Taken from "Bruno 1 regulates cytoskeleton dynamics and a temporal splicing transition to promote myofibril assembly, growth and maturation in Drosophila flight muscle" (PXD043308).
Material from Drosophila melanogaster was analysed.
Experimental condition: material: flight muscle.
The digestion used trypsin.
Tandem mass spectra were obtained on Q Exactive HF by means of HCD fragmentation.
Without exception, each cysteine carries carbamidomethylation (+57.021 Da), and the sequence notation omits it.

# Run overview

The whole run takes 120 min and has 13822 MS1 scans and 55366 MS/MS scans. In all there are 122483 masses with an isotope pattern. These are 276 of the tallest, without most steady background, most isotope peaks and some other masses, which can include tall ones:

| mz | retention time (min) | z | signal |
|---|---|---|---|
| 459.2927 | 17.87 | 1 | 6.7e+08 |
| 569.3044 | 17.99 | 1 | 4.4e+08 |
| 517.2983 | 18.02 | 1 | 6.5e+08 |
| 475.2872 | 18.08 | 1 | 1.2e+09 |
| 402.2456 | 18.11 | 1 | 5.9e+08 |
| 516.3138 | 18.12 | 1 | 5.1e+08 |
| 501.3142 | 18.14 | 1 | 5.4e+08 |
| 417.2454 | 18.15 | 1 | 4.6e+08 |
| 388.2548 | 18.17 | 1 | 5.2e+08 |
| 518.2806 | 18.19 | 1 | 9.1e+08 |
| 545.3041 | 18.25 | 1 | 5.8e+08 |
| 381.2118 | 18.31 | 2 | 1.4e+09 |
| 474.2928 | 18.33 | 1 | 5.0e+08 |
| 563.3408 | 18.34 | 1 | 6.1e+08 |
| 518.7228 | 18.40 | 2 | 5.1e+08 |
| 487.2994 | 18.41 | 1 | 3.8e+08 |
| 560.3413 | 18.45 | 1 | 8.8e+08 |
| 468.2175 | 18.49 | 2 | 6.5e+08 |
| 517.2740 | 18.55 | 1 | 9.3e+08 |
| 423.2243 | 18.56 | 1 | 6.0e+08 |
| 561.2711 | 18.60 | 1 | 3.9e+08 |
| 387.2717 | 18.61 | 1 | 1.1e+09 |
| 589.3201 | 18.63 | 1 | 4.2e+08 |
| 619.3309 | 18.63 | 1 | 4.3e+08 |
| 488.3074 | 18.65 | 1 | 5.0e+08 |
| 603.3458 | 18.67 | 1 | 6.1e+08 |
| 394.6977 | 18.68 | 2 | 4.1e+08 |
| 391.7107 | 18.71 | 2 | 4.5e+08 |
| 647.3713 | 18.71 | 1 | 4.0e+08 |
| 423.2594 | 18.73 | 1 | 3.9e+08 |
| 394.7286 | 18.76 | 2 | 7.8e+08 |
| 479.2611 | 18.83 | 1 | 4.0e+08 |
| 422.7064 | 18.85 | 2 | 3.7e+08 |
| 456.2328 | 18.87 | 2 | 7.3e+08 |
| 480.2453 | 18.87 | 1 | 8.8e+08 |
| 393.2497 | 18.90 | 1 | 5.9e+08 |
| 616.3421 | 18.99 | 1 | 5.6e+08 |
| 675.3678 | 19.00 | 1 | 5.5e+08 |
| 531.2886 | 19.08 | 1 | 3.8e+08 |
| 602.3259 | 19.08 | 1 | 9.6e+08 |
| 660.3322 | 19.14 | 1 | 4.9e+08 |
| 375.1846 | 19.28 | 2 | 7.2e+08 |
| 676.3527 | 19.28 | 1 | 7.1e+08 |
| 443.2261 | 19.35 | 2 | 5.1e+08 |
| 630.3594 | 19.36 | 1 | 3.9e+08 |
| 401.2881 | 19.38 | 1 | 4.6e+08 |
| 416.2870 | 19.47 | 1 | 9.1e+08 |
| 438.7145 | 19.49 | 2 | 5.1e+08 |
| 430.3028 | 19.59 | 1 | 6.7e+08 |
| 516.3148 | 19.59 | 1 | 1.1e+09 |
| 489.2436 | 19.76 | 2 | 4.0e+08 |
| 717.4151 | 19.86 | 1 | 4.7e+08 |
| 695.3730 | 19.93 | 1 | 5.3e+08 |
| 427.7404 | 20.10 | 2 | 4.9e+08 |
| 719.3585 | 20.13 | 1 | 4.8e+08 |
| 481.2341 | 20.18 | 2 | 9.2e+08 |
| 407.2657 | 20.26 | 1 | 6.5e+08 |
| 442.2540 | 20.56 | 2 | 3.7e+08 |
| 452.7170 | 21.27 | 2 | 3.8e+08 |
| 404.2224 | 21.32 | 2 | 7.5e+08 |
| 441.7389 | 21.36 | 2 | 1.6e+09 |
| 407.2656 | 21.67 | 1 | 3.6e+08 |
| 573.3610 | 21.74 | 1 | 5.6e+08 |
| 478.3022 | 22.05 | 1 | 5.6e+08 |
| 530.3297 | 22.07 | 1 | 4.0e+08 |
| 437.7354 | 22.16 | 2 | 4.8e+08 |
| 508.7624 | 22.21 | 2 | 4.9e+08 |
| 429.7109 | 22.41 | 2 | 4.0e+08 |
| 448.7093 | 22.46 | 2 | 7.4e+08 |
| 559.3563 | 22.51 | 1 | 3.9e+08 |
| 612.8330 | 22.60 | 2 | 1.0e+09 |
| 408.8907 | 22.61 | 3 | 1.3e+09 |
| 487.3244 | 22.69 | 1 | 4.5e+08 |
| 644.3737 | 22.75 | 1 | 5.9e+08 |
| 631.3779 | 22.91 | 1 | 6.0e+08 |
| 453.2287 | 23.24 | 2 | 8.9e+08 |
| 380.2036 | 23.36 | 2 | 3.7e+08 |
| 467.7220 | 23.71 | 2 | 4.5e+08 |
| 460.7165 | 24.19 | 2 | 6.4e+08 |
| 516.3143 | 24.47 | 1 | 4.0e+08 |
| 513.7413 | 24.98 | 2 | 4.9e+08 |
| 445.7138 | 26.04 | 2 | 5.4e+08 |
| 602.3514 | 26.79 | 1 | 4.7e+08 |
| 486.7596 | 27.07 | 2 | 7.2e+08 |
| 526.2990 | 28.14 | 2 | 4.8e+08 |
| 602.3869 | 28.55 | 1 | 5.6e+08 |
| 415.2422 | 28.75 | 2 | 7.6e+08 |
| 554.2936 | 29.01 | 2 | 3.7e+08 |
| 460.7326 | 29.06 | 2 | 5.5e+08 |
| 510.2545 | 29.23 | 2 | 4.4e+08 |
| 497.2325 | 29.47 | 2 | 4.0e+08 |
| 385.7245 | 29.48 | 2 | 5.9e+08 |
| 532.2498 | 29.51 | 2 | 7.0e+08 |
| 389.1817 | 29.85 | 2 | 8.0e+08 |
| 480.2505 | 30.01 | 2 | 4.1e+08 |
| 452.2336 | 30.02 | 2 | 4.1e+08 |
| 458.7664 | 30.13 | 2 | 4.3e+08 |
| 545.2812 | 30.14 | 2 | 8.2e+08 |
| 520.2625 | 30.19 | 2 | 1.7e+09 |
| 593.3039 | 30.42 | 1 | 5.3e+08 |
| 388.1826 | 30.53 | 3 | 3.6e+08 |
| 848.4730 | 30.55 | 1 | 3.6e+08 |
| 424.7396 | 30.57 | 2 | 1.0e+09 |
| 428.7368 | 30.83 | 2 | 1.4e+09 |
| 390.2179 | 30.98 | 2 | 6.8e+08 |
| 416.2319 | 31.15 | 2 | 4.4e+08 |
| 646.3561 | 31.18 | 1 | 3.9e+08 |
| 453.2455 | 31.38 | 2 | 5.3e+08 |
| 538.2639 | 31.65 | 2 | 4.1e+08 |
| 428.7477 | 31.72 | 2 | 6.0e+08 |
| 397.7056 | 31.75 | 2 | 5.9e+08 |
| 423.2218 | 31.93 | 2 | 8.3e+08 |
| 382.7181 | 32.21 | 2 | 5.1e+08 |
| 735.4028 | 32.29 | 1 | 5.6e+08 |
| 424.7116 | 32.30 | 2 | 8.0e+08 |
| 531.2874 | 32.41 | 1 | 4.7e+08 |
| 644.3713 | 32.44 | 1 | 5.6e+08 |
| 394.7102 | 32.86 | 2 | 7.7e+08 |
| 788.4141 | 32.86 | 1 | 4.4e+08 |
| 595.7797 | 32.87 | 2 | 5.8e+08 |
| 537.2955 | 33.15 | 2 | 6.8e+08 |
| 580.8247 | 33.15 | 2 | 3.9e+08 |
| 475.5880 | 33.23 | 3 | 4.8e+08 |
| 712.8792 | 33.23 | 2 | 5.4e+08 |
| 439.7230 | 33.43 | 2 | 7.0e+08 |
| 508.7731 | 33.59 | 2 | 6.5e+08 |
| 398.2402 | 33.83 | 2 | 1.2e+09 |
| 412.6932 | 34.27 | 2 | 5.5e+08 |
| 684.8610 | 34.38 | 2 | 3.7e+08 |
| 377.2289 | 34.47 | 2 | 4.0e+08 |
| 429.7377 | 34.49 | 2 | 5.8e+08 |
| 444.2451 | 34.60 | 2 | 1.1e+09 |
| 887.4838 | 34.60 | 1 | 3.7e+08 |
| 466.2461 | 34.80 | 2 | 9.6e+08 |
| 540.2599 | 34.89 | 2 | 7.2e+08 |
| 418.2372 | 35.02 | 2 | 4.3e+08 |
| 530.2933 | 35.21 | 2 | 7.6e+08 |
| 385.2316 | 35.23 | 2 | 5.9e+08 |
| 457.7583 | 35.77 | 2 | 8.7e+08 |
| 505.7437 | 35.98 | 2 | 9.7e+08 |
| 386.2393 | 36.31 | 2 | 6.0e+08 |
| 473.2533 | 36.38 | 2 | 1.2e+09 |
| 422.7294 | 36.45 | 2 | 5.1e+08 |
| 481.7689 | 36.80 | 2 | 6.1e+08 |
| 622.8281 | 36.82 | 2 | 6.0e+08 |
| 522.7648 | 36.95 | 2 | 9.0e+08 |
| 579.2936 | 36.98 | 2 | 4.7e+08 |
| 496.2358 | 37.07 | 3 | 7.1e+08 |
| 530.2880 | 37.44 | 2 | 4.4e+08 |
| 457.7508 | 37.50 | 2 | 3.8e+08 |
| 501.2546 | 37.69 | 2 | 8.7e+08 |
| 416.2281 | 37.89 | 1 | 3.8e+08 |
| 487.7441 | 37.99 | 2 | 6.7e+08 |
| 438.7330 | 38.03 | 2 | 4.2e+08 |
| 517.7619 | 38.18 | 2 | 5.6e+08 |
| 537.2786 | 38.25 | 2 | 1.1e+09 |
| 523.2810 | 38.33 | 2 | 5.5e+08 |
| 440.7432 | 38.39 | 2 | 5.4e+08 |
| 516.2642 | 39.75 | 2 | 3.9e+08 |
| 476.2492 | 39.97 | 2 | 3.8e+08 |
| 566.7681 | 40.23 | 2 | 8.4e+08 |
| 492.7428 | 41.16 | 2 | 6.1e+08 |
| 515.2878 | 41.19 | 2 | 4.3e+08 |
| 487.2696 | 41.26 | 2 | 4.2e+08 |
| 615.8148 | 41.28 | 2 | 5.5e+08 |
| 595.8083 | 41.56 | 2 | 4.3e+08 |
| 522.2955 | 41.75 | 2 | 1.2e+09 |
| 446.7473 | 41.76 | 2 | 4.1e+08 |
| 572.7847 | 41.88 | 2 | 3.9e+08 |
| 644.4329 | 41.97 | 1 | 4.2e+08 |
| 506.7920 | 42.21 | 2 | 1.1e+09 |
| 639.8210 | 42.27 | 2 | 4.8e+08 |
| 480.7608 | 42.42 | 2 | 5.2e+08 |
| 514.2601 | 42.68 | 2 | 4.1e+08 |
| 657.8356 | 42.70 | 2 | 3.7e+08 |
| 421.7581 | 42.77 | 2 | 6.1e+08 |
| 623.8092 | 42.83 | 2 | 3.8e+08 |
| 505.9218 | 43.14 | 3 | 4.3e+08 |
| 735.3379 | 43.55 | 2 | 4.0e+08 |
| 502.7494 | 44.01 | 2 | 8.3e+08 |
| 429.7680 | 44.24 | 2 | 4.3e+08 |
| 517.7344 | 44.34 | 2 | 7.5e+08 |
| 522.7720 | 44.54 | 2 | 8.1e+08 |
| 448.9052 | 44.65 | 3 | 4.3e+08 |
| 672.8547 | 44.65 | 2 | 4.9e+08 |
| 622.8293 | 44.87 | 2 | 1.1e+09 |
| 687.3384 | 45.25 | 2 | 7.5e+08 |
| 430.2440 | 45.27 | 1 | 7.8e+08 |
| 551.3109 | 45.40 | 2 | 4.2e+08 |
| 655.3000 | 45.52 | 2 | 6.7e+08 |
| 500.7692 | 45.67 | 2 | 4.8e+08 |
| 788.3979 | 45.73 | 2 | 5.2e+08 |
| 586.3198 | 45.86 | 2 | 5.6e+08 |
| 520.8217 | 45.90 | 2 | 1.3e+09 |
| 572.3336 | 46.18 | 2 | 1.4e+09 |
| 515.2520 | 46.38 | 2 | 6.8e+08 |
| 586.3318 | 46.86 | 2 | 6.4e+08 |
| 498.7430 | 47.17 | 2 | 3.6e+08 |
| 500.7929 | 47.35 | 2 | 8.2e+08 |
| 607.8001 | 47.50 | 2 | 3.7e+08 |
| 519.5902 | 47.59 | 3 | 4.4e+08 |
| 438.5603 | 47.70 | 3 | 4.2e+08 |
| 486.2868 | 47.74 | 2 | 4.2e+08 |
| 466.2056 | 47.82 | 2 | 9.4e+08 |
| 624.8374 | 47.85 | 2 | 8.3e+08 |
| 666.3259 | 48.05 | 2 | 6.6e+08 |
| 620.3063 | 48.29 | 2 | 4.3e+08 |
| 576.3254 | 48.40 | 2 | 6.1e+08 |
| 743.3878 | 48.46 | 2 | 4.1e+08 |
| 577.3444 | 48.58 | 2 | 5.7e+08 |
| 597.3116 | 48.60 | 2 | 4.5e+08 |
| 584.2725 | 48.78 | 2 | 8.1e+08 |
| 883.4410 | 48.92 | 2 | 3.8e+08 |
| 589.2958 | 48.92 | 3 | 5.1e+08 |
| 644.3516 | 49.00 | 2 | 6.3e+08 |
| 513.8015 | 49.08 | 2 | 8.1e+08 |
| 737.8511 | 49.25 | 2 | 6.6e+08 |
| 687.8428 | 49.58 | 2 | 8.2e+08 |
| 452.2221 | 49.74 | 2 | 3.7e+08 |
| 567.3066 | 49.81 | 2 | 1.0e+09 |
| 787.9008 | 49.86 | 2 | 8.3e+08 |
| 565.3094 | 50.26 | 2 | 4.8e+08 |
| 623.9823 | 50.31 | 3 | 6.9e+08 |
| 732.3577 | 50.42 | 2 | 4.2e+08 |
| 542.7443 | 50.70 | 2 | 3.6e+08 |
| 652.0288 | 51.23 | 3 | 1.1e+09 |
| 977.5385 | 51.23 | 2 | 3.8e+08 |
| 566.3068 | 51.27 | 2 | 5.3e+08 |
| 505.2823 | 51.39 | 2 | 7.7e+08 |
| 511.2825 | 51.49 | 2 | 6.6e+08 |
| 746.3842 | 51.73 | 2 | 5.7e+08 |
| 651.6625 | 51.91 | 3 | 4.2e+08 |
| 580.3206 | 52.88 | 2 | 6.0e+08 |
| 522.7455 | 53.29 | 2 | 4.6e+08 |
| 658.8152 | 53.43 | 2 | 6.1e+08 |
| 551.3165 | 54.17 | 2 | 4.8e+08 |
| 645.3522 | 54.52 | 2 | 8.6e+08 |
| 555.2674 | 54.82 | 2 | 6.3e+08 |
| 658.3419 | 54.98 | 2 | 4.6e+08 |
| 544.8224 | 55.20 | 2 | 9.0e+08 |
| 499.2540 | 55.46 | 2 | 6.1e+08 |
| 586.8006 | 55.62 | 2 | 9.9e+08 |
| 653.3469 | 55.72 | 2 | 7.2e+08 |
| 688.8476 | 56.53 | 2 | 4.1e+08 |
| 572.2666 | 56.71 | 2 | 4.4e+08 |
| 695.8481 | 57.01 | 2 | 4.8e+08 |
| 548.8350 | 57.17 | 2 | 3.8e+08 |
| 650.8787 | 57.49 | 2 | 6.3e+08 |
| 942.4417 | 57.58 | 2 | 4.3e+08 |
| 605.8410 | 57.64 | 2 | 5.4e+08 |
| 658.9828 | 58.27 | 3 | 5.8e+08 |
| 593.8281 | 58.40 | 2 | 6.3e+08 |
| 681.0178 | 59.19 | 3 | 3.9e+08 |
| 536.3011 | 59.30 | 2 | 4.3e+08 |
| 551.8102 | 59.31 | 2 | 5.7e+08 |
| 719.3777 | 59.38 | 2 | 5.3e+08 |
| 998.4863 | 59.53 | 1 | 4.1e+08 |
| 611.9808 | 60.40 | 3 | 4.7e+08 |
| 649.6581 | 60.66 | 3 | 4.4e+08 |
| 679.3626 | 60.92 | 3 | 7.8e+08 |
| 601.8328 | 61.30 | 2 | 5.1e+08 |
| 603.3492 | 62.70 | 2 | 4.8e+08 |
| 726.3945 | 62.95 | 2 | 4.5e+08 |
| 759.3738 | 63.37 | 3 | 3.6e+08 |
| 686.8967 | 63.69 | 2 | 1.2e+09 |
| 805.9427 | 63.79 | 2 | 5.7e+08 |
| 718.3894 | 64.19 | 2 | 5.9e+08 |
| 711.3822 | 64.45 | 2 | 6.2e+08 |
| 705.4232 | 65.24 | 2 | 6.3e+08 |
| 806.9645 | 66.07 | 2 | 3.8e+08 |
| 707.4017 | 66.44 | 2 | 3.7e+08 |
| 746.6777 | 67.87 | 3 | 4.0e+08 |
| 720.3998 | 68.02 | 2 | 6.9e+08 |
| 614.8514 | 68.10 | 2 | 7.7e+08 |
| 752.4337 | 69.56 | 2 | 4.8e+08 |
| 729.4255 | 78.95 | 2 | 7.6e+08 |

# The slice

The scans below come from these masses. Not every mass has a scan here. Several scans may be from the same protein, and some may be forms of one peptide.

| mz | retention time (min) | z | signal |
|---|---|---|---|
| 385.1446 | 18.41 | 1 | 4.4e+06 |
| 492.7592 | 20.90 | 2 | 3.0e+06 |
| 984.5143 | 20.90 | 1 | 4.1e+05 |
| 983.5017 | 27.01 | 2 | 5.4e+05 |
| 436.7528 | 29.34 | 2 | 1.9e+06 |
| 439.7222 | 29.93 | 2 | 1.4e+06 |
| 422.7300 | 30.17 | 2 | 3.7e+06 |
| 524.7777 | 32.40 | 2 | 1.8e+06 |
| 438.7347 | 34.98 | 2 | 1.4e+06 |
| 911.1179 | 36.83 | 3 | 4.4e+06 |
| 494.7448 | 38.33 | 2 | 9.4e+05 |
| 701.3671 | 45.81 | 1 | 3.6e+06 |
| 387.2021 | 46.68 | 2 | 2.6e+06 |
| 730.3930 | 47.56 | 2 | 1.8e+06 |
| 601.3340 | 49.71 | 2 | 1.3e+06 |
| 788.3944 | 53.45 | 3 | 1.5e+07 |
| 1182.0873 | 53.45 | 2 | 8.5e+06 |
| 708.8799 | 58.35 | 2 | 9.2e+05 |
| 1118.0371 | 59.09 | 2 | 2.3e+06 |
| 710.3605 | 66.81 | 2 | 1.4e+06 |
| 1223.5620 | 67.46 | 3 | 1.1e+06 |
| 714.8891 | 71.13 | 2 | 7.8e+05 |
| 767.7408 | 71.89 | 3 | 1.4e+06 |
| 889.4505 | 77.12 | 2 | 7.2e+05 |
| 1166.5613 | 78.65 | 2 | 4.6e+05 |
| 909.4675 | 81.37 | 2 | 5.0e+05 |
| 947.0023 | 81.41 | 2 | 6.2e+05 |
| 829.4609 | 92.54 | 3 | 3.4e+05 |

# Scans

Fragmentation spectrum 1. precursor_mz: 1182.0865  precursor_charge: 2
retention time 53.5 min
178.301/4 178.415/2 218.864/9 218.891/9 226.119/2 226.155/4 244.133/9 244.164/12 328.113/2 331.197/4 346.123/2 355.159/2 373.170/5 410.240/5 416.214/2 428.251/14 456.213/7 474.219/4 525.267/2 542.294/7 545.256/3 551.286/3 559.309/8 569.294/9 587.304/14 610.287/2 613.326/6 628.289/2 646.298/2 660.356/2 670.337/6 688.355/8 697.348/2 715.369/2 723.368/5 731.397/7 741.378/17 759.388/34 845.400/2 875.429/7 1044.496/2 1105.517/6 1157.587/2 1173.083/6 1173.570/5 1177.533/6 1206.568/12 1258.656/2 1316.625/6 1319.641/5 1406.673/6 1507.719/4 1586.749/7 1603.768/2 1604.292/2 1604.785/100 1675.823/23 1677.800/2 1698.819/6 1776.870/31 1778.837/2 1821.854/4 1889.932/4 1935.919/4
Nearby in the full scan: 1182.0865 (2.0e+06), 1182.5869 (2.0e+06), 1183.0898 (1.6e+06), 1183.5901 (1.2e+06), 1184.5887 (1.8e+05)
ID: KDETITAPTSLTTEDFANPSPK (confidence 0.99)
Fragment assignments:
b2-H2O: 226.119
y2-H2O: 226.155
b2: 244.133
y2: 244.164
int. DET-H2O: 328.113
y3: 331.197
int. DET: 346.123
b3-H2O: 355.159
b3: 373.170
y4-H2O: 410.240
y4: 428.251
b4-H2O: 456.213
b4: 474.219
y5-NH3: 525.267
y5: 542.294
a5: 559.309
b5-H2O: 569.294
b5: 587.304
y6: 613.326
a6: 660.356
b6-H2O: 670.337
b6: 688.355
a7: 731.397
b7-H2O: 741.378
b7: 759.388
y8: 875.429
y10: 1105.517
b11: 1157.587
parent-H2O²⁺: 1173.083
parent-NH3²⁺: 1173.570
y11: 1206.568
b12: 1258.656
y12: 1319.641
y13: 1406.673
y14: 1507.719
b15-NH3: 1586.749
b15: 1603.768
y15: 1604.785
y16: 1675.823
y17: 1776.870
b17: 1821.854
y18: 1889.932
b18: 1935.919

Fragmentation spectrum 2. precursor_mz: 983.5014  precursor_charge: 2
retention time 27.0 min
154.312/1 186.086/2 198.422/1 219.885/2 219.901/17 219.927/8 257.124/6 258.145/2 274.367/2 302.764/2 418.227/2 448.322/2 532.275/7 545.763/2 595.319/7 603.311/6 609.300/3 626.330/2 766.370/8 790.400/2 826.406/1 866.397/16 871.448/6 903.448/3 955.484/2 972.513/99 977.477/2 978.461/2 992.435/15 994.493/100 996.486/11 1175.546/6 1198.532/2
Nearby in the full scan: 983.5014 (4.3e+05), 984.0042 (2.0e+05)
ID: no reliable match

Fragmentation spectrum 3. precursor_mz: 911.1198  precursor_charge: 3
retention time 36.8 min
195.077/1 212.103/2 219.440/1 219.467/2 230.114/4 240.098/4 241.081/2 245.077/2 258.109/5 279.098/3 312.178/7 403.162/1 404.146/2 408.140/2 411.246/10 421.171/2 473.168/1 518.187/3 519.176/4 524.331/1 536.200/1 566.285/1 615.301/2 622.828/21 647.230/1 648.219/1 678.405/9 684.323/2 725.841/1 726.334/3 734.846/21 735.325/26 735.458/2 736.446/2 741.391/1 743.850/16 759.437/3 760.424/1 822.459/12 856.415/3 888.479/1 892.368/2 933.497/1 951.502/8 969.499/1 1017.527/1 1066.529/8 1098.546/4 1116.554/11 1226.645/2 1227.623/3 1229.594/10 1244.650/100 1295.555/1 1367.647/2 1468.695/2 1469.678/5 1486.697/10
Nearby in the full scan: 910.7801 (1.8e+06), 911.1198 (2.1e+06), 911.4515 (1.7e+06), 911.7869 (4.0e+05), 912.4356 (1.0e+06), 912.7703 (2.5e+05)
ID: unknown

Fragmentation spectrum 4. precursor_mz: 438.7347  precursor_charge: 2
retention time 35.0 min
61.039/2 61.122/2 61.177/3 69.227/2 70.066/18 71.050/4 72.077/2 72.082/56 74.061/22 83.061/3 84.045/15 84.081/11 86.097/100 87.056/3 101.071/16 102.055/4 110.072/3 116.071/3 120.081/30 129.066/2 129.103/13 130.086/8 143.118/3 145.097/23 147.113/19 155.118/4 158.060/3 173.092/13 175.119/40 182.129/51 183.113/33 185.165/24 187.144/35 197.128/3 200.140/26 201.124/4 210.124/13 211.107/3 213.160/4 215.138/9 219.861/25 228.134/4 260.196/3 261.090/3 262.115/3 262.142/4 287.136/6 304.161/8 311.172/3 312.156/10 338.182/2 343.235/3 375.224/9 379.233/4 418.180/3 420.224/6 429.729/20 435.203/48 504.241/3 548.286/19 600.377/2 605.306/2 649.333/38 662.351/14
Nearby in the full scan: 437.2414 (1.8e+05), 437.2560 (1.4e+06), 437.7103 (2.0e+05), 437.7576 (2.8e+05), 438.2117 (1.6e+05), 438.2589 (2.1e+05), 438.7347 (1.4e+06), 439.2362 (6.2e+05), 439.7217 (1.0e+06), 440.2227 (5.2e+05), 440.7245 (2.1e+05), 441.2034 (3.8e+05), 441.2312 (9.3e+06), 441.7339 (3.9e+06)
ID: QVTIMER (confidence 0.99)
Fragment assignments:
imm V: 72.082
imm T: 74.061
imm E-H2O: 84.045
imm L/I: 86.097
a1: 101.071
imm E: 102.055
y1: 175.119
int. VT-H2O: 183.113
int. TI-CO: 187.144
int. TI-H2O: 197.128
a2: 200.140
int. VT: 201.124
b2-H2O: 210.124
b2-NH3: 211.107
int. TI: 215.138
b2: 228.134
int. ME: 261.090
y2-NH3: 287.136
y2: 304.161
b3-H2O: 311.172
b3-NH3: 312.156
y3-NH3: 418.180
parent-H2O²⁺: 429.729
y3: 435.203
y4: 548.286
y5: 649.333

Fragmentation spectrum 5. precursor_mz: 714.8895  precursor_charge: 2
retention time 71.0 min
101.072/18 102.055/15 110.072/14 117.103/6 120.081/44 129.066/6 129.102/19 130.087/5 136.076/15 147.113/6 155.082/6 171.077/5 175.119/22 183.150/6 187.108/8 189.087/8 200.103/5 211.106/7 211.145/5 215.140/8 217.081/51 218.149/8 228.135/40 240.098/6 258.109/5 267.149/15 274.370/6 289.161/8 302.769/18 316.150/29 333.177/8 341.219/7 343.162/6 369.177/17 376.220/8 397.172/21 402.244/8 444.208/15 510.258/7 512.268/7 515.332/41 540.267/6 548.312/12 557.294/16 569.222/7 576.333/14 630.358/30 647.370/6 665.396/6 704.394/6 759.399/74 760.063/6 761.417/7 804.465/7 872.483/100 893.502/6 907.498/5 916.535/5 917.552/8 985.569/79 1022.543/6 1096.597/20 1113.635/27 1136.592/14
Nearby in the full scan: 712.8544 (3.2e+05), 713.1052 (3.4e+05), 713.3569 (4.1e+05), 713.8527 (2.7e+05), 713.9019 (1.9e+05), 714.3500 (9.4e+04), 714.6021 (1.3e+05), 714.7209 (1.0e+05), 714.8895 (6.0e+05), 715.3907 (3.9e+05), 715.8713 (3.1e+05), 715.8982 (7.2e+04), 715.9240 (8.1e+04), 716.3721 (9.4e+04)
ID: TDVQLIEDLINR (confidence 0.99)
Fragment assignments:
imm Q: 101.072
imm E: 102.055
y1: 175.119
a2: 189.087
b2: 217.081
int. VQ: 228.135
y2: 289.161
b3: 316.150
int. VQL: 341.219
int. DVQ: 343.162
y3: 402.244
b4: 444.208
y4: 515.332
b5-NH3: 540.267
y9-H2O²⁺: 548.312
b5: 557.294
y5: 630.358
y6: 759.399
y7: 872.483
y8: 985.569
y9-NH3: 1096.597
y9: 1113.635

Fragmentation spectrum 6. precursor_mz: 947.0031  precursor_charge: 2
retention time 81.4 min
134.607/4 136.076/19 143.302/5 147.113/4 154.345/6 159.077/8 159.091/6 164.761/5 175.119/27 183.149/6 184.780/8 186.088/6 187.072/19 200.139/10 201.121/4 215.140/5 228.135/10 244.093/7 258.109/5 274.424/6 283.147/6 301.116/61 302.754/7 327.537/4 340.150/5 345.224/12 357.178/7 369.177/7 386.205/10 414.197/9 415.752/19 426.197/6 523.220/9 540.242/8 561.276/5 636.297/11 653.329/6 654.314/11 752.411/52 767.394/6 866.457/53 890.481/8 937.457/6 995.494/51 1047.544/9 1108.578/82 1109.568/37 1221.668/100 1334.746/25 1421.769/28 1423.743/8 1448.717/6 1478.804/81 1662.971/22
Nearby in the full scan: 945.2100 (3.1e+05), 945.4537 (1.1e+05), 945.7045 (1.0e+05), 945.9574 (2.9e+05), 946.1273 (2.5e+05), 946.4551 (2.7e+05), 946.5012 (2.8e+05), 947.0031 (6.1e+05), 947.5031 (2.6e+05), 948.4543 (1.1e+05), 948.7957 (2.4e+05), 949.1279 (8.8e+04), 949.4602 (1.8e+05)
ID: DANIGSIILENPFYGLR at M+1 (confidence 0.99)
Fragment assignments:
imm Y: 136.076
a2: 159.077
y1: 175.119
int. AN: 186.088
b2: 187.072
int. NI-CO: 200.139
int. SI: 201.121
int. NI: 228.135
int. EN: 244.093
b3: 301.116
y3: 345.224
int. LEN: 357.178
a4: 386.205
b4: 414.197
b6-H2O: 540.242
b7-H2O: 653.329
b7-NH3: 654.314
y6: 752.411
b8-NH3: 767.394
y7: 866.457
y8: 995.494
y9: 1108.578
y10: 1221.668
y11: 1334.746
y12: 1421.769
y13: 1478.804

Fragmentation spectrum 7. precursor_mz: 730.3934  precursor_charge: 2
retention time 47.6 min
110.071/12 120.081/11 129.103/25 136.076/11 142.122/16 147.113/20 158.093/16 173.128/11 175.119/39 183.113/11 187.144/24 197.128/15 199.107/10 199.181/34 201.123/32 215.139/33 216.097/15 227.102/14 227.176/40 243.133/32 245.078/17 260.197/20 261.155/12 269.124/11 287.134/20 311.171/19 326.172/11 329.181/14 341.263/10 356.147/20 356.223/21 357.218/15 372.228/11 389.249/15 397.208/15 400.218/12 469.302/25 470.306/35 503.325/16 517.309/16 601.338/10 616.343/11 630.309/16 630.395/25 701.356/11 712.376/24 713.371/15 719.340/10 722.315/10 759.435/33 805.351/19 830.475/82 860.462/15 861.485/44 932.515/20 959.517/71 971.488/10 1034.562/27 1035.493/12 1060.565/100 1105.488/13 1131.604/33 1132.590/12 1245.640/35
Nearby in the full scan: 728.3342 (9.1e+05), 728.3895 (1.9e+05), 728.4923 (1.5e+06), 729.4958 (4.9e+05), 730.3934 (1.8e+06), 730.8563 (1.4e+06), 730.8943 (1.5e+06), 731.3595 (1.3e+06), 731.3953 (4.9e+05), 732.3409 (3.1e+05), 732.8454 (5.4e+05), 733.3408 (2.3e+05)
ID: LTNATEAELQTIR (confidence 0.99)
Fragment assignments:
y1-NH3: 158.093
y1: 175.119
a2: 187.144
b2-H2O: 197.128
b2: 215.139
int. TN: 216.097
int. EL: 243.133
int. TNA-H2O: 269.124
int. TNA: 287.134
b3-H2O: 311.171
b3: 329.181
y3-NH3: 372.228
y3: 389.249
b4: 400.218
y4: 517.309
b6: 630.309
y5: 630.395
b7: 701.356
y6: 759.435
y7: 830.475
y8: 959.517
y9: 1060.565
y10: 1131.604
y11: 1245.640

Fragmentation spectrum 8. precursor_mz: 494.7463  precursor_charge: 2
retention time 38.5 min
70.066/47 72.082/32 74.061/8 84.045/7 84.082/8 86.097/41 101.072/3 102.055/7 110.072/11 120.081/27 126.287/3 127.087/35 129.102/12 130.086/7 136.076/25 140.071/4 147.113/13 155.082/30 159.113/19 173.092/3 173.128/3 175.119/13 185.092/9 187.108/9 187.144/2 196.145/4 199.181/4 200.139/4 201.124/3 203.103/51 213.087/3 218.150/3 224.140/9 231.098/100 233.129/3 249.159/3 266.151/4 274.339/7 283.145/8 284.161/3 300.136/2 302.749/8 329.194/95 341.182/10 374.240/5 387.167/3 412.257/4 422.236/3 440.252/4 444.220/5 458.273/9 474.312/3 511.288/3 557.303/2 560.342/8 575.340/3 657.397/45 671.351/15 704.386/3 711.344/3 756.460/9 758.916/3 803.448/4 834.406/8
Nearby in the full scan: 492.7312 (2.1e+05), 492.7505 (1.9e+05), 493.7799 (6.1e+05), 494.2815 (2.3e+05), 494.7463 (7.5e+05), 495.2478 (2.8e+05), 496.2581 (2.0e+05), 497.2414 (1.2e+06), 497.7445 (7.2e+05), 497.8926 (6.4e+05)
ID: GPYNIDPGR (confidence 0.99)
Fragment assignments:
imm P: 70.066
imm L/I: 86.097
a2: 127.087
imm Y: 136.076
b2: 155.082
y1: 175.119
b3-H2O: 300.136
y3: 329.194
y4: 444.220
y5: 557.303
y6: 671.351
y7: 834.406

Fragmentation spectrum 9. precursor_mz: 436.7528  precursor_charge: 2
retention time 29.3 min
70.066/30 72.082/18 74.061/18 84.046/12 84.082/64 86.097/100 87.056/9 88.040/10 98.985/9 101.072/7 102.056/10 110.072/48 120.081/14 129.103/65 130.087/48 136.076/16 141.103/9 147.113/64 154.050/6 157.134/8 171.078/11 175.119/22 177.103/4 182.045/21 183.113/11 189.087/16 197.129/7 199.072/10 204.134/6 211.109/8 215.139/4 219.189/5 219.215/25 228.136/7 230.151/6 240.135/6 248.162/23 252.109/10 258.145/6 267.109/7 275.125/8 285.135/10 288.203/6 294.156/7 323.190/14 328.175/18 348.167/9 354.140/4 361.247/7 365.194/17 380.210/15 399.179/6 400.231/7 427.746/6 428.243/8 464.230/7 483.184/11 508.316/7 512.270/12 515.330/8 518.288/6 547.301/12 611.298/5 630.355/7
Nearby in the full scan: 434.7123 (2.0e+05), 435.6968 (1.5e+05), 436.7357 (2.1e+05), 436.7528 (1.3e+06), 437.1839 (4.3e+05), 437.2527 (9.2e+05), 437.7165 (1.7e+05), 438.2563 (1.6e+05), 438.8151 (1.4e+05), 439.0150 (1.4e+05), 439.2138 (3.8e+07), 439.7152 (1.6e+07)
ID: LNHFITK (confidence 0.99)
Fragment assignments:
imm T: 74.061
imm K-NH3: 84.082
imm L/I: 86.097
imm N: 87.056
imm H: 110.072
imm F: 120.081
y1-H2O: 129.103
y1-NH3: 130.087
y1: 147.113
int. IT-H2O: 197.129
b2-NH3: 211.109
int. IT: 215.139
b2: 228.136
y2-H2O: 230.151
y2: 248.162
int. NH: 252.109
int. HF: 285.135
y5²⁺: 323.190
b3-NH3: 348.167
y3: 361.247
b3: 365.194
y6²⁺: 380.210
int. NHF: 399.179
parent-H2O²⁺: 427.746
parent-NH3²⁺: 428.243
y4: 508.316
b4: 512.270

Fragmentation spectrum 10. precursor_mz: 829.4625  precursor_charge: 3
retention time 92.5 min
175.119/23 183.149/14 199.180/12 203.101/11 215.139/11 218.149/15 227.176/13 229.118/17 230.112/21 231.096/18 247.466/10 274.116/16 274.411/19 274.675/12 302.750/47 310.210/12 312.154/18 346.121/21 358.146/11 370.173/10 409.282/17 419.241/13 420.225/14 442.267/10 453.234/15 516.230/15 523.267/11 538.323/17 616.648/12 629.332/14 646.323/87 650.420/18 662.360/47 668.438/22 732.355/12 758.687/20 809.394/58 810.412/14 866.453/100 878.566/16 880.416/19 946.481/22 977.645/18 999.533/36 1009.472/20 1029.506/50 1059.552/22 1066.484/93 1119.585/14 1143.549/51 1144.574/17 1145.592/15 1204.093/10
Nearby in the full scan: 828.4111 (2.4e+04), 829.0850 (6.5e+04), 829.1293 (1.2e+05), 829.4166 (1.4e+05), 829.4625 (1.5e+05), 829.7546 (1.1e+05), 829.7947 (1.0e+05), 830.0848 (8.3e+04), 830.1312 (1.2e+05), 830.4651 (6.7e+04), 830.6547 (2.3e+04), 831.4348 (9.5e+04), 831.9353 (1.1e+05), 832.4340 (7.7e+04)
ID: LLTQLVPIVVETLGEAYPEMAAK at M+1 (confidence 0.99)
Fragment assignments:
a2: 199.180
y2: 218.149
b2: 227.176
b3-H2O: 310.210
int. VPIV: 409.282
y4: 420.225
int. TQLV: 442.267
int. PIVVE: 538.323
y6: 646.323
b6-H2O: 650.420
b6: 668.438
y7: 809.394
b8: 878.566
y8: 880.416
b9: 977.645
y9: 1009.472
y10: 1066.484

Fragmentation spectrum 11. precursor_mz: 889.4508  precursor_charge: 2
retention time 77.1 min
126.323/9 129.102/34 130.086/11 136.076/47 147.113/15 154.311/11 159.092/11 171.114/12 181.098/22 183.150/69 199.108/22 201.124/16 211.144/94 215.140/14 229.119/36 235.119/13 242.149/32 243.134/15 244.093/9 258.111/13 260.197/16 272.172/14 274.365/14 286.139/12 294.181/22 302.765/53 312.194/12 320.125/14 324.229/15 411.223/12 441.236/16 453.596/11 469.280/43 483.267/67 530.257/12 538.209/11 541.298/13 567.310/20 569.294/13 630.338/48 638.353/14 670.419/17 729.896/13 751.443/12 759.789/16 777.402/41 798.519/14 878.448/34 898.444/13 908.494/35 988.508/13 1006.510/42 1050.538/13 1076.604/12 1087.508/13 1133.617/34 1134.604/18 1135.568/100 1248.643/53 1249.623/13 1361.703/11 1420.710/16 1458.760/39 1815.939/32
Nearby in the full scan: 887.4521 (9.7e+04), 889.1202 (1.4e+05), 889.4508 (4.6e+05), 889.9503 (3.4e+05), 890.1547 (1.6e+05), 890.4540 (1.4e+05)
ID: DGFPLIEQTFFPNPR (confidence 0.99)
Fragment assignments:
y2: 272.172
b3: 320.125
int. PLI: 324.229
y4: 483.267
b5: 530.257
y5: 630.338
y12²⁺: 729.896
y6: 777.402
y7: 878.448
y8-H2O: 988.508
y8: 1006.510
y9: 1135.568
y10: 1248.643
y11: 1361.703
y12: 1458.760

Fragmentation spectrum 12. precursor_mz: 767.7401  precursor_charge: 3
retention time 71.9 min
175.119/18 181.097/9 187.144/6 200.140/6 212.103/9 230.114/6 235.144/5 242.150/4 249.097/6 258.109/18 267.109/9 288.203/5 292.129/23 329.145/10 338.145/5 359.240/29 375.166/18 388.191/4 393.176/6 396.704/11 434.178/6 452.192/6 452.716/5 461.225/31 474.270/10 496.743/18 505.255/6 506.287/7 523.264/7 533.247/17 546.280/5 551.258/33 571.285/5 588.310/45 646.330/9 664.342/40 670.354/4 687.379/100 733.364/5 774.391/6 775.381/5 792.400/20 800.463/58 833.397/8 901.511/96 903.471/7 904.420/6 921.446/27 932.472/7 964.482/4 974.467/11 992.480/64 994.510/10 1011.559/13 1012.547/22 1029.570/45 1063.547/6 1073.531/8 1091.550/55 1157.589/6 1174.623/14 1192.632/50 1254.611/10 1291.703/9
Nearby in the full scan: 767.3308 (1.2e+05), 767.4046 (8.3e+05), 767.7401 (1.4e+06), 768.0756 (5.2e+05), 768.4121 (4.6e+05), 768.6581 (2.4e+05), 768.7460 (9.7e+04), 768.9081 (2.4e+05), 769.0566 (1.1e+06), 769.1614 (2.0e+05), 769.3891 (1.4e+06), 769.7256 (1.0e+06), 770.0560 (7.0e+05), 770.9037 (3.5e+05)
ID: no reliable match

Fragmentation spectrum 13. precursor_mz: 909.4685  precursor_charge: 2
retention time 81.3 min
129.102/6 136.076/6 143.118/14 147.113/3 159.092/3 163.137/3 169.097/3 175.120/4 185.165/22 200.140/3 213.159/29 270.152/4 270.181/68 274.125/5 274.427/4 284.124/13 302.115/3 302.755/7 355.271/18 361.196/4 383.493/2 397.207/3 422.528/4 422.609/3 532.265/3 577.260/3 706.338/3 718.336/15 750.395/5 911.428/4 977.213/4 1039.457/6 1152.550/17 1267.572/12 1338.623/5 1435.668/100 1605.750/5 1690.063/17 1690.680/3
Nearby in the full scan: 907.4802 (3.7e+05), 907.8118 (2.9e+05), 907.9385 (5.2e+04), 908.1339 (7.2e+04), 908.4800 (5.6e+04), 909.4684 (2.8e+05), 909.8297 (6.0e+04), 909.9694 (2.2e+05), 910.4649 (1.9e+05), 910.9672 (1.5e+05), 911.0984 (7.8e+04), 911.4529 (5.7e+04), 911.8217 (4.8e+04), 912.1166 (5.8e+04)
ID: VLGIPADLECFEIWR (confidence 0.99)
Fragment assignments:
imm W: 159.092
int. PA: 169.097
y1: 175.120
a2: 185.165
b2: 213.159
b3: 270.181
int. PAD: 284.124
y2: 361.196
int. IPAD: 397.207
y11²⁺: 718.336
y5: 750.395
y7: 1039.457
y8: 1152.550
y9: 1267.572
y10: 1338.623
y11: 1435.668
y13: 1605.750

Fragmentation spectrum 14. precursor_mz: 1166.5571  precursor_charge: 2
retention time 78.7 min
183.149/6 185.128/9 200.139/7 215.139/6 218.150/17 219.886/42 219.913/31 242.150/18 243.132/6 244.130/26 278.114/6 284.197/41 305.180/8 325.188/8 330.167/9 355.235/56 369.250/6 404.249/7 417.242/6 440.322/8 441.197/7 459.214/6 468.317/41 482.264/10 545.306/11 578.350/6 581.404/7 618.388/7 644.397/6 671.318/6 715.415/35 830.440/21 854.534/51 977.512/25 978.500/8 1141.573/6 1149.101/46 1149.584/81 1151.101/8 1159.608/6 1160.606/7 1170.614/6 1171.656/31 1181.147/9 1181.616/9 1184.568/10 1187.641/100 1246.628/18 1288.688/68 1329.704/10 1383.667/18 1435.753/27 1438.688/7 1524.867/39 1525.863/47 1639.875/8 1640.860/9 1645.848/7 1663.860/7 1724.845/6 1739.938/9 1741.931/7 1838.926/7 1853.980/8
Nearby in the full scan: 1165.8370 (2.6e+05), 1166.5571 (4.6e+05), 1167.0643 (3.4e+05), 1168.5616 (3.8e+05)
ID: SSN(deam)YDTDLFTPIFDGIQQAAK (confidence 0.65) / SSNYDTDLFTPIFDGIQQAAK at M+1 (confidence 0.25)
Fragment assignments (top candidate):
y2-H2O: 200.139
y2: 218.150
int. TDL: 330.167
y4: 417.242
y5: 545.306
y7: 715.415
y8: 830.440
y9: 977.512
y11-NH3: 1170.614
y11: 1187.641
y12: 1288.688
y13: 1435.753
y15-H2O: 1645.848
y15: 1663.860

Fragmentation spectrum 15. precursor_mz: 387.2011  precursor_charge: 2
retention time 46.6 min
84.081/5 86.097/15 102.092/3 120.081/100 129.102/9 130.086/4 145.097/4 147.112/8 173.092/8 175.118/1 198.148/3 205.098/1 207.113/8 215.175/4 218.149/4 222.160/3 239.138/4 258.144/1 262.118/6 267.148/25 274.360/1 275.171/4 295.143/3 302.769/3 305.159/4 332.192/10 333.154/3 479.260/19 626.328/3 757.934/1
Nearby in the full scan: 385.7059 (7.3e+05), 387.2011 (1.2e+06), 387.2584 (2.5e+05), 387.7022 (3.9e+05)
ID: FFFGGAK (confidence 0.99)
Fragment assignments:
imm K-NH3: 84.081
imm F: 120.081
y1-H2O: 129.102
y1-NH3: 130.086
y1: 147.112
int. FG: 205.098
y2: 218.149
y3-NH3: 258.144
int. FGG: 262.118
a2: 267.148
y3: 275.171
b2: 295.143
y4: 332.192
int. FGGA: 333.154
y5: 479.260
y6: 626.328

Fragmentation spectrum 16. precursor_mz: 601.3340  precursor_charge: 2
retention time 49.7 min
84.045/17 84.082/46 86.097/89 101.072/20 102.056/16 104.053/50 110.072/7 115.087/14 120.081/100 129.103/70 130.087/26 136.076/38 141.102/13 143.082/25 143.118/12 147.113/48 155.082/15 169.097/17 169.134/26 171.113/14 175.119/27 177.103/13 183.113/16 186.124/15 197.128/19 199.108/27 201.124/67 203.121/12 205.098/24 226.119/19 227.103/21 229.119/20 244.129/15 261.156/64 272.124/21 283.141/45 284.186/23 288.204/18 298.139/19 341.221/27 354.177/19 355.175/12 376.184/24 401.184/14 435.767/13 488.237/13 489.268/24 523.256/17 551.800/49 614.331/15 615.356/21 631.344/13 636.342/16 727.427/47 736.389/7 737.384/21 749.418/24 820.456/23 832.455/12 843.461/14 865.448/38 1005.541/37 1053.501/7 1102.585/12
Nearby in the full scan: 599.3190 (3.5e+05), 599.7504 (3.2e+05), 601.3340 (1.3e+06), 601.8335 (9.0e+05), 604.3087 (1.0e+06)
ID: VPGQAFLIDNK (confidence 0.99)
Fragment assignments:
imm Q-NH3: 84.045
imm K-NH3: 84.082
imm L/I: 86.097
imm Q: 101.072
imm F: 120.081
y1-H2O: 129.103
y1-NH3: 130.087
y1: 147.113
a2: 169.134
b2: 197.128
y2-NH3: 244.129
y2: 261.156
int. PGQ: 283.141
int. PGQA: 354.177
y3: 376.184
y4: 489.268
y10²⁺: 551.800
int. PGQAFL: 614.331
y6: 749.418
y7: 820.456
y9: 1005.541
y10: 1102.585

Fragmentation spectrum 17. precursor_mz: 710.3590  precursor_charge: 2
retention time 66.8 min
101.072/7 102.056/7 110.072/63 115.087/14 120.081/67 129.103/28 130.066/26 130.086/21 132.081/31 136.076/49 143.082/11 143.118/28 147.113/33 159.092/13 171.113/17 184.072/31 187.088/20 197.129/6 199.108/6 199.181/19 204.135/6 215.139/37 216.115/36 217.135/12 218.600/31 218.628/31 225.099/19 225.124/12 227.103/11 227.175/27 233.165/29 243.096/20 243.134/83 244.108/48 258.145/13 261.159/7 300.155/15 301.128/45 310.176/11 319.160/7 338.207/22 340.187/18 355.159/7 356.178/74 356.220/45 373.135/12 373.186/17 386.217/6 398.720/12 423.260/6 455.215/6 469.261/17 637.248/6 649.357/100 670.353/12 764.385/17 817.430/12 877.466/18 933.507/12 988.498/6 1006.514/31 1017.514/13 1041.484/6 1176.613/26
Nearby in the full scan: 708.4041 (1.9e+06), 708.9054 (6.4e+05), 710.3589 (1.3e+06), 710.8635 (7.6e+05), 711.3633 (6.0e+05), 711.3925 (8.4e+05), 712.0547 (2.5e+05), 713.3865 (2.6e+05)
ID: GWGIEIDPELYK (confidence 0.99)
Fragment assignments:
imm E: 102.056
y1-H2O: 129.103
y1-NH3: 130.086
imm Y: 136.076
y1: 147.113
imm W: 159.092
a2: 216.115
b2: 244.108
int. GIE: 300.155
b3: 301.128
y2: 310.176
int. IEI-H2O: 338.207
int. PEL: 340.187
int. IEI: 356.220
y3: 423.260
int. EIDP: 455.215
y5: 649.357
y6: 764.385
y7: 877.466
y8-H2O: 988.498
y8: 1006.514
y10: 1176.613

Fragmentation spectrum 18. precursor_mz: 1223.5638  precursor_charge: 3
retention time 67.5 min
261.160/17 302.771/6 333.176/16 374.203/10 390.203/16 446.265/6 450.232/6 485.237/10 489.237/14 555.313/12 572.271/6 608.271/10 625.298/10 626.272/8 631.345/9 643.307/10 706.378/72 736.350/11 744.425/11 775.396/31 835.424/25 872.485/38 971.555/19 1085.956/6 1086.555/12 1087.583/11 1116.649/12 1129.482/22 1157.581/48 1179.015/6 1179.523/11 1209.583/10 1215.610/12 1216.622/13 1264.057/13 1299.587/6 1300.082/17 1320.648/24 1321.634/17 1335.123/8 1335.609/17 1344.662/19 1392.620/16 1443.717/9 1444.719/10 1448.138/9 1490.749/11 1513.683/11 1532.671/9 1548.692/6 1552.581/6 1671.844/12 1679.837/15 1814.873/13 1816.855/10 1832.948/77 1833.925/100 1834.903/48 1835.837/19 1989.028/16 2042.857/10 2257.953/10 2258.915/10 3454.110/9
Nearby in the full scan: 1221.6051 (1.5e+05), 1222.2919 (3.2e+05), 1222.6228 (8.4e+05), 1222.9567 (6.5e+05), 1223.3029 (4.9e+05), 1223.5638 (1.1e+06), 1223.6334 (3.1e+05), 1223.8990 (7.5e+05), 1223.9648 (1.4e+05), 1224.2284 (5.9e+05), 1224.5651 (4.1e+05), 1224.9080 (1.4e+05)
ID: LENQSALQDAAGLVSGAGNDSHCYCTIEPYIDAK at M+1 (confidence 0.95)
Fragment assignments:
y3: 333.176
y4: 446.265
b4: 485.237
int. PYID: 489.237
b5: 572.271
b6-H2O: 625.298
b6-NH3: 626.272
b6: 643.307
y6: 706.378
y7: 835.424
y19²⁺: 1085.956
y20²⁺: 1129.482
y21²⁺: 1179.015
y21²⁺+i: 1179.523
y10: 1209.583
y23²⁺: 1264.057
y24²⁺: 1299.587
y24²⁺+i: 1300.082
y25²⁺: 1335.123
y26²⁺: 1392.620
y27-NH3²⁺: 1448.138
y12: 1532.671
y29²⁺: 1548.692
y17: 2042.857
y20: 2257.953

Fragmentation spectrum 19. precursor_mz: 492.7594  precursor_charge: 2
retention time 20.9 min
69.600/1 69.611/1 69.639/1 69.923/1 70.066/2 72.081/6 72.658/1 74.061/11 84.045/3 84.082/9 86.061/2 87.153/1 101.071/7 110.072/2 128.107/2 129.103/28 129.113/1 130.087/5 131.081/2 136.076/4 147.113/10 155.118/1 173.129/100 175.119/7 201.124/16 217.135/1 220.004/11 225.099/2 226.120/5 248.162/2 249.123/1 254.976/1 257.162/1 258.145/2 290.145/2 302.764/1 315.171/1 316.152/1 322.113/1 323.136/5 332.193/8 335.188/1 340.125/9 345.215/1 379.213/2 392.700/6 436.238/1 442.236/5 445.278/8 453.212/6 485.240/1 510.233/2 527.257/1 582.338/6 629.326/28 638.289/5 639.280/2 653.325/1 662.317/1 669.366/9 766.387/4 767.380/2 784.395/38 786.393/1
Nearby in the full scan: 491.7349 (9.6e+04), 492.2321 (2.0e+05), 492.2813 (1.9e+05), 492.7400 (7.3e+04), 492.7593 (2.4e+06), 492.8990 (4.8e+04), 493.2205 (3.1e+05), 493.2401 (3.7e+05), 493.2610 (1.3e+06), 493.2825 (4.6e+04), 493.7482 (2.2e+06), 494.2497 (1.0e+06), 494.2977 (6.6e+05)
ID: TVDSHLGQK (confidence 0.99)
Fragment assignments:
imm V: 72.081
a1: 74.061
imm Q-NH3: 84.045
imm K-NH3: 84.082
imm Q: 101.071
imm H: 110.072
y1-H2O: 129.103
y1-NH3: 130.087
y1: 147.113
a2: 173.129
b2: 201.124
int. SH: 225.099
y2-H2O: 257.162
y2-NH3: 258.145
b3: 316.152
int. DSH-H2O: 322.113
y3: 332.193
y6²⁺: 335.188
int. DSH: 340.125
y7²⁺: 392.700
y8²⁺: 442.236
y4: 445.278
int. DSHL: 453.212
y5: 582.338
b6: 653.325
y6: 669.366
y7-H2O: 766.387
y7: 784.395

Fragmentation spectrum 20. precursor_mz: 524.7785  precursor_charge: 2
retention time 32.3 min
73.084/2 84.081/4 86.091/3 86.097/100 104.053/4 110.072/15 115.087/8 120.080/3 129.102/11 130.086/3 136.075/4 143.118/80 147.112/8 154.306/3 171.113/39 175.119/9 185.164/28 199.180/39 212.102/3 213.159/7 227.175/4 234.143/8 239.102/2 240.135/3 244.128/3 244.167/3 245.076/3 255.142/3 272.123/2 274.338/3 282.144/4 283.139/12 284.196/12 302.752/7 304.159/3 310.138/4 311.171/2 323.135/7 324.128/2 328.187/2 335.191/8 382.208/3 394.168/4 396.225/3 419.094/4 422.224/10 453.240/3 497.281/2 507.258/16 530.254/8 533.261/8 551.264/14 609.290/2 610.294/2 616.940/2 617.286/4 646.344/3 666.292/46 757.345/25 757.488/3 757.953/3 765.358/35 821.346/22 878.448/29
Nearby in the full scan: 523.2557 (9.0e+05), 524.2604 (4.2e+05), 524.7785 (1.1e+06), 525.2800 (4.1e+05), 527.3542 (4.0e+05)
ID: AVLVDESTSK (confidence 0.99)
Fragment assignments:
imm K-NH3: 84.081
imm L/I: 86.097
y1-H2O: 129.102
y1-NH3: 130.086
a2: 143.118
y1: 147.112
b2: 171.113
int. VL-CO: 185.164
int. VL: 213.159
y2: 234.143
int. DE: 245.076
b3: 284.196
int. LVD: 328.187
y3: 335.191
y4: 422.224
y5: 551.264
y6: 666.292
y7: 765.358
y8: 878.448

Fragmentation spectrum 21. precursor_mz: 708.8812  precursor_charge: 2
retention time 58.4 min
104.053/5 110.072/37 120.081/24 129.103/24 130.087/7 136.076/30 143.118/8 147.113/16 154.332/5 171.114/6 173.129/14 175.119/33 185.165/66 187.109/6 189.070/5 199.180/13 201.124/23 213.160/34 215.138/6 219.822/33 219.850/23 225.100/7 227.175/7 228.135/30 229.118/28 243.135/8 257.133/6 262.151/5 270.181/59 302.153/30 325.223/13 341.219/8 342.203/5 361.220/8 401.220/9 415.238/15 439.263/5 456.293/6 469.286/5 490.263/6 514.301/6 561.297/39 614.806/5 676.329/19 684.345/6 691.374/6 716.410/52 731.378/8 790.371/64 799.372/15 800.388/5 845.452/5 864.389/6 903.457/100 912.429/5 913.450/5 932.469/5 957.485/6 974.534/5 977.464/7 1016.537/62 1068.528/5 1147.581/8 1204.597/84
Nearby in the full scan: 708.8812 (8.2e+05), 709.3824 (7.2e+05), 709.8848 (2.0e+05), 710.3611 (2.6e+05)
ID: VLGMLLNDAEVSR (confidence 0.99)
Fragment assignments:
imm M: 104.053
int. LG-CO: 143.118
int. LG: 171.114
y1: 175.119
a2: 185.165
int. VS: 187.109
int. GM: 189.070
int. LL-CO: 199.180
int. EV-CO: 201.124
b2: 213.160
int. LL: 227.175
int. LN: 228.135
int. EV: 229.118
y2: 262.151
b3: 270.181
int. LGM: 302.153
int. LLN: 341.219
y3: 361.220
b4: 401.220
int. LGML: 415.238
y4: 490.263
b5: 514.301
y5: 561.297
y6: 676.329
y7: 790.371
y8: 903.457
y9: 1016.537
y10: 1147.581
y11: 1204.597

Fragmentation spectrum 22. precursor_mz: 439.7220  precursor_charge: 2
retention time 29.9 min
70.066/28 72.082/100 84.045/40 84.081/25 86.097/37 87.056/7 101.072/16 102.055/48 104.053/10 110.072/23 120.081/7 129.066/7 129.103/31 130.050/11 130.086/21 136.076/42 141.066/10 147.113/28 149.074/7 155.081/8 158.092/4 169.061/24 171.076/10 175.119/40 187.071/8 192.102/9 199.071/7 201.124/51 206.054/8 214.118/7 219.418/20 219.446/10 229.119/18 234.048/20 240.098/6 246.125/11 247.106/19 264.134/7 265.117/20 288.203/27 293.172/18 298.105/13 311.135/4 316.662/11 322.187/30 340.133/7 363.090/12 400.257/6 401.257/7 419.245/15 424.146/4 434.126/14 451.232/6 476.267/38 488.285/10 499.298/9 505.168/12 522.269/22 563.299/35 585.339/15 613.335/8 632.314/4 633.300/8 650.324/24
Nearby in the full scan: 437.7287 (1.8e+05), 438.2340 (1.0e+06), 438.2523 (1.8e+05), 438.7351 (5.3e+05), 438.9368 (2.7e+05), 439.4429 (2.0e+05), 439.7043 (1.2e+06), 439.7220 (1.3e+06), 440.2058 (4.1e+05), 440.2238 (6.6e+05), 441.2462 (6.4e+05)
ID: VEQAEFR (confidence 0.99)
Fragment assignments:
imm V: 72.082
imm E-H2O: 84.045
imm Q: 101.072
imm E: 102.055
imm F: 120.081
y1-NH3: 158.092
y1: 175.119
a2: 201.124
b2: 229.119
y5-H2O²⁺: 316.662
y2: 322.187
y3: 451.232
y4: 522.269
y5-H2O: 632.314
y5-NH3: 633.300
y5: 650.324

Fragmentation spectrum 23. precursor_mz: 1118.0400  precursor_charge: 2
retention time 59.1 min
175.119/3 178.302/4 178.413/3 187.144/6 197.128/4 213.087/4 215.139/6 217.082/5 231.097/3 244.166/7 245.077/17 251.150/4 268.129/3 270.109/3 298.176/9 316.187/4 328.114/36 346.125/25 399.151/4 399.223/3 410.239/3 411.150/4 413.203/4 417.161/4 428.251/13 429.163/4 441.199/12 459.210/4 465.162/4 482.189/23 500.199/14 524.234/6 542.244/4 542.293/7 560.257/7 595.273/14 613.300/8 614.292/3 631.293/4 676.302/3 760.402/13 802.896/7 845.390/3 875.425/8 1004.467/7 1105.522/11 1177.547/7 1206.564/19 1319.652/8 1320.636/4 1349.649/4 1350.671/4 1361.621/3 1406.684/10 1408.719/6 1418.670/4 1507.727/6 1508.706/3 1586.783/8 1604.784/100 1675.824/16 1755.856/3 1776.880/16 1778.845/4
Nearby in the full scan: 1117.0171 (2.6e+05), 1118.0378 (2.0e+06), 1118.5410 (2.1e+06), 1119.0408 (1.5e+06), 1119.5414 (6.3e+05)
Against scan 1, the neutral mass is about 128.09 Da lighter. The peaks in common include that scan's y10, y11, y12, y13, y14, y15, y16 and y17. Shifted by that mass: scan 1's b3 to 245.077 (b2 here), b4 to 346.125 (b3 here), b5 to 459.210 (b4 here), b6 to 560.257 (b5 here), b7 to 631.293 (b6 here).
ID: DETITAPTSLTTEDFANPSPK (confidence 0.99)
Fragment assignments:
int. TI-CO: 187.144
int. TI-H2O: 197.128
int. ET-H2O: 213.087
int. TI: 215.139
a2: 217.082
int. ET: 231.097
y2: 244.166
b2: 245.077
int. TIT-H2O: 298.176
int. TIT: 316.187
b3-H2O: 328.114
b3: 346.125
int. PTSL: 399.223
y4-H2O: 410.239
y4: 428.251
b4-H2O: 441.199
b4: 459.210
b5-H2O: 542.244
y5: 542.293
b5: 560.257
y11-NH3²⁺: 595.273
b6: 631.293
y7: 760.402
y15²⁺: 802.896
y8: 875.425
y9: 1004.467
y10: 1105.522
y11: 1206.564
y12: 1319.652
y13: 1406.684
y14: 1507.727
y15-H2O: 1586.783
y15: 1604.784
y16: 1675.824
y17: 1776.880

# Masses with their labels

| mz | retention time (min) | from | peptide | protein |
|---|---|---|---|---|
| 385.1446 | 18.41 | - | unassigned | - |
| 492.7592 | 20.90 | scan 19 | TVDSHLGQK | OstDelta |
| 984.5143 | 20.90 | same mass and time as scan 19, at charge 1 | TVDSHLGQK | OstDelta |
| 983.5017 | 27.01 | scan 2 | unassigned | - |
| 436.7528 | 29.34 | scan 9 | LNHFITK | Nuclear protein MDM1 (A8JQV3) |
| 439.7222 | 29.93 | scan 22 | VEQAEFR | Syn |
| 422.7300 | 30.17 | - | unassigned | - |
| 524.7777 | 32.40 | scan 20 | AVLVDESTSK | OstDelta |
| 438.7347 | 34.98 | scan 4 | QVTIMER | Nuclear protein MDM1 (A8JQV3) |
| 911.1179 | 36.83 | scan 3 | unassigned | - |
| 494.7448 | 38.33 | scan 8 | GPYNIDPGR | AlaRS-m |
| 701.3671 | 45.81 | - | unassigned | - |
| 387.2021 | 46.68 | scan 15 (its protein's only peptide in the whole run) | FFFGGAK | Cyt-b5 (rests on one peptide) |
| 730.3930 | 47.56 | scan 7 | LTNATEAELQTIR | AlaRS-m |
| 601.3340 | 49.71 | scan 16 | VPGQAFLIDNK | Nuclear protein MDM1 (A8JQV3) |
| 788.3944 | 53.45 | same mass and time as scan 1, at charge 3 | KDETITAPTSLTTEDFANPSPK | NP15.6 |
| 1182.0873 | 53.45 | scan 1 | KDETITAPTSLTTEDFANPSPK | NP15.6 |
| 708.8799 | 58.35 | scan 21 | VLGMLLNDAEVSR | AlaRS-m |
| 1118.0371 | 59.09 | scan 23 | DETITAPTSLTTEDFANPSPK | NP15.6 |
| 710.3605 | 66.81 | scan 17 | GWGIEIDPELYK | Nuclear protein MDM1 (A8JQV3) |
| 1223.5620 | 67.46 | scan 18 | LENQSALQDAAGLVSGAGNDSHCYCTIEPYIDAK at M+1 | Syn |
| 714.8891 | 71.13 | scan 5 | TDVQLIEDLINR | AlaRS-m |
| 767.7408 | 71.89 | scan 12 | unassigned | - |
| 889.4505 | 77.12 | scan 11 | DGFPLIEQTFFPNPR | Syn |
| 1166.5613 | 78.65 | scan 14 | SSN(deam)YDTDLFTPIFDGIQQAAK (uncertain) | AlaRS-m |
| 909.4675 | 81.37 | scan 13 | VLGIPADLECFEIWR | AlaRS-m |
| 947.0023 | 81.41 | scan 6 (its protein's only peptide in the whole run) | DANIGSIILENPFYGLR at M+1 | Abhd18 (rests on one peptide) |
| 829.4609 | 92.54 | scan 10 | LLTQLVPIVVETLGEAYPEMAAK at M+1 | AlaRS-m |

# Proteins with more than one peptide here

- Scans 1 and 23: 2 peptides of NADH dehydrogenase [ubiquinone] 1 beta subcomplex subunit 11, mitochondrial (NP15.6, Q9V3L7). These scans cover residues 35-56 of its 150 residues.
- Scans 4, 9, 16 and 17: 4 peptides of Nuclear protein MDM1 (Dmel\CG17816, A8JQV3). These scans cover residues 270-276, 292-298, 365-376 and 428-438 of its 882 residues.
- Scans 5, 7, 8, 10, 13, 14 and 21: 7 peptides of Alanine--tRNA ligase, mitochondrial (AlaRS-m, Q9VRJ1). These scans cover residues 127-135, 146-160, 262-282, 349-371, 544-556, 700-711 and 829-841 of its 1012 residues.
- Scans 11, 18 and 22: 3 peptides of Synapsin (Syn, Q24546). These scans cover residues 163-169, 260-274 and 300-333 of its 1025 residues.
- Scans 19 and 20: 2 peptides of Dolichyl-diphosphooligosaccharide--protein glycosyltransferase subunit 2 (OstDelta, Q7K110). These scans cover residues 23-31 and 420-429 of its 634 residues.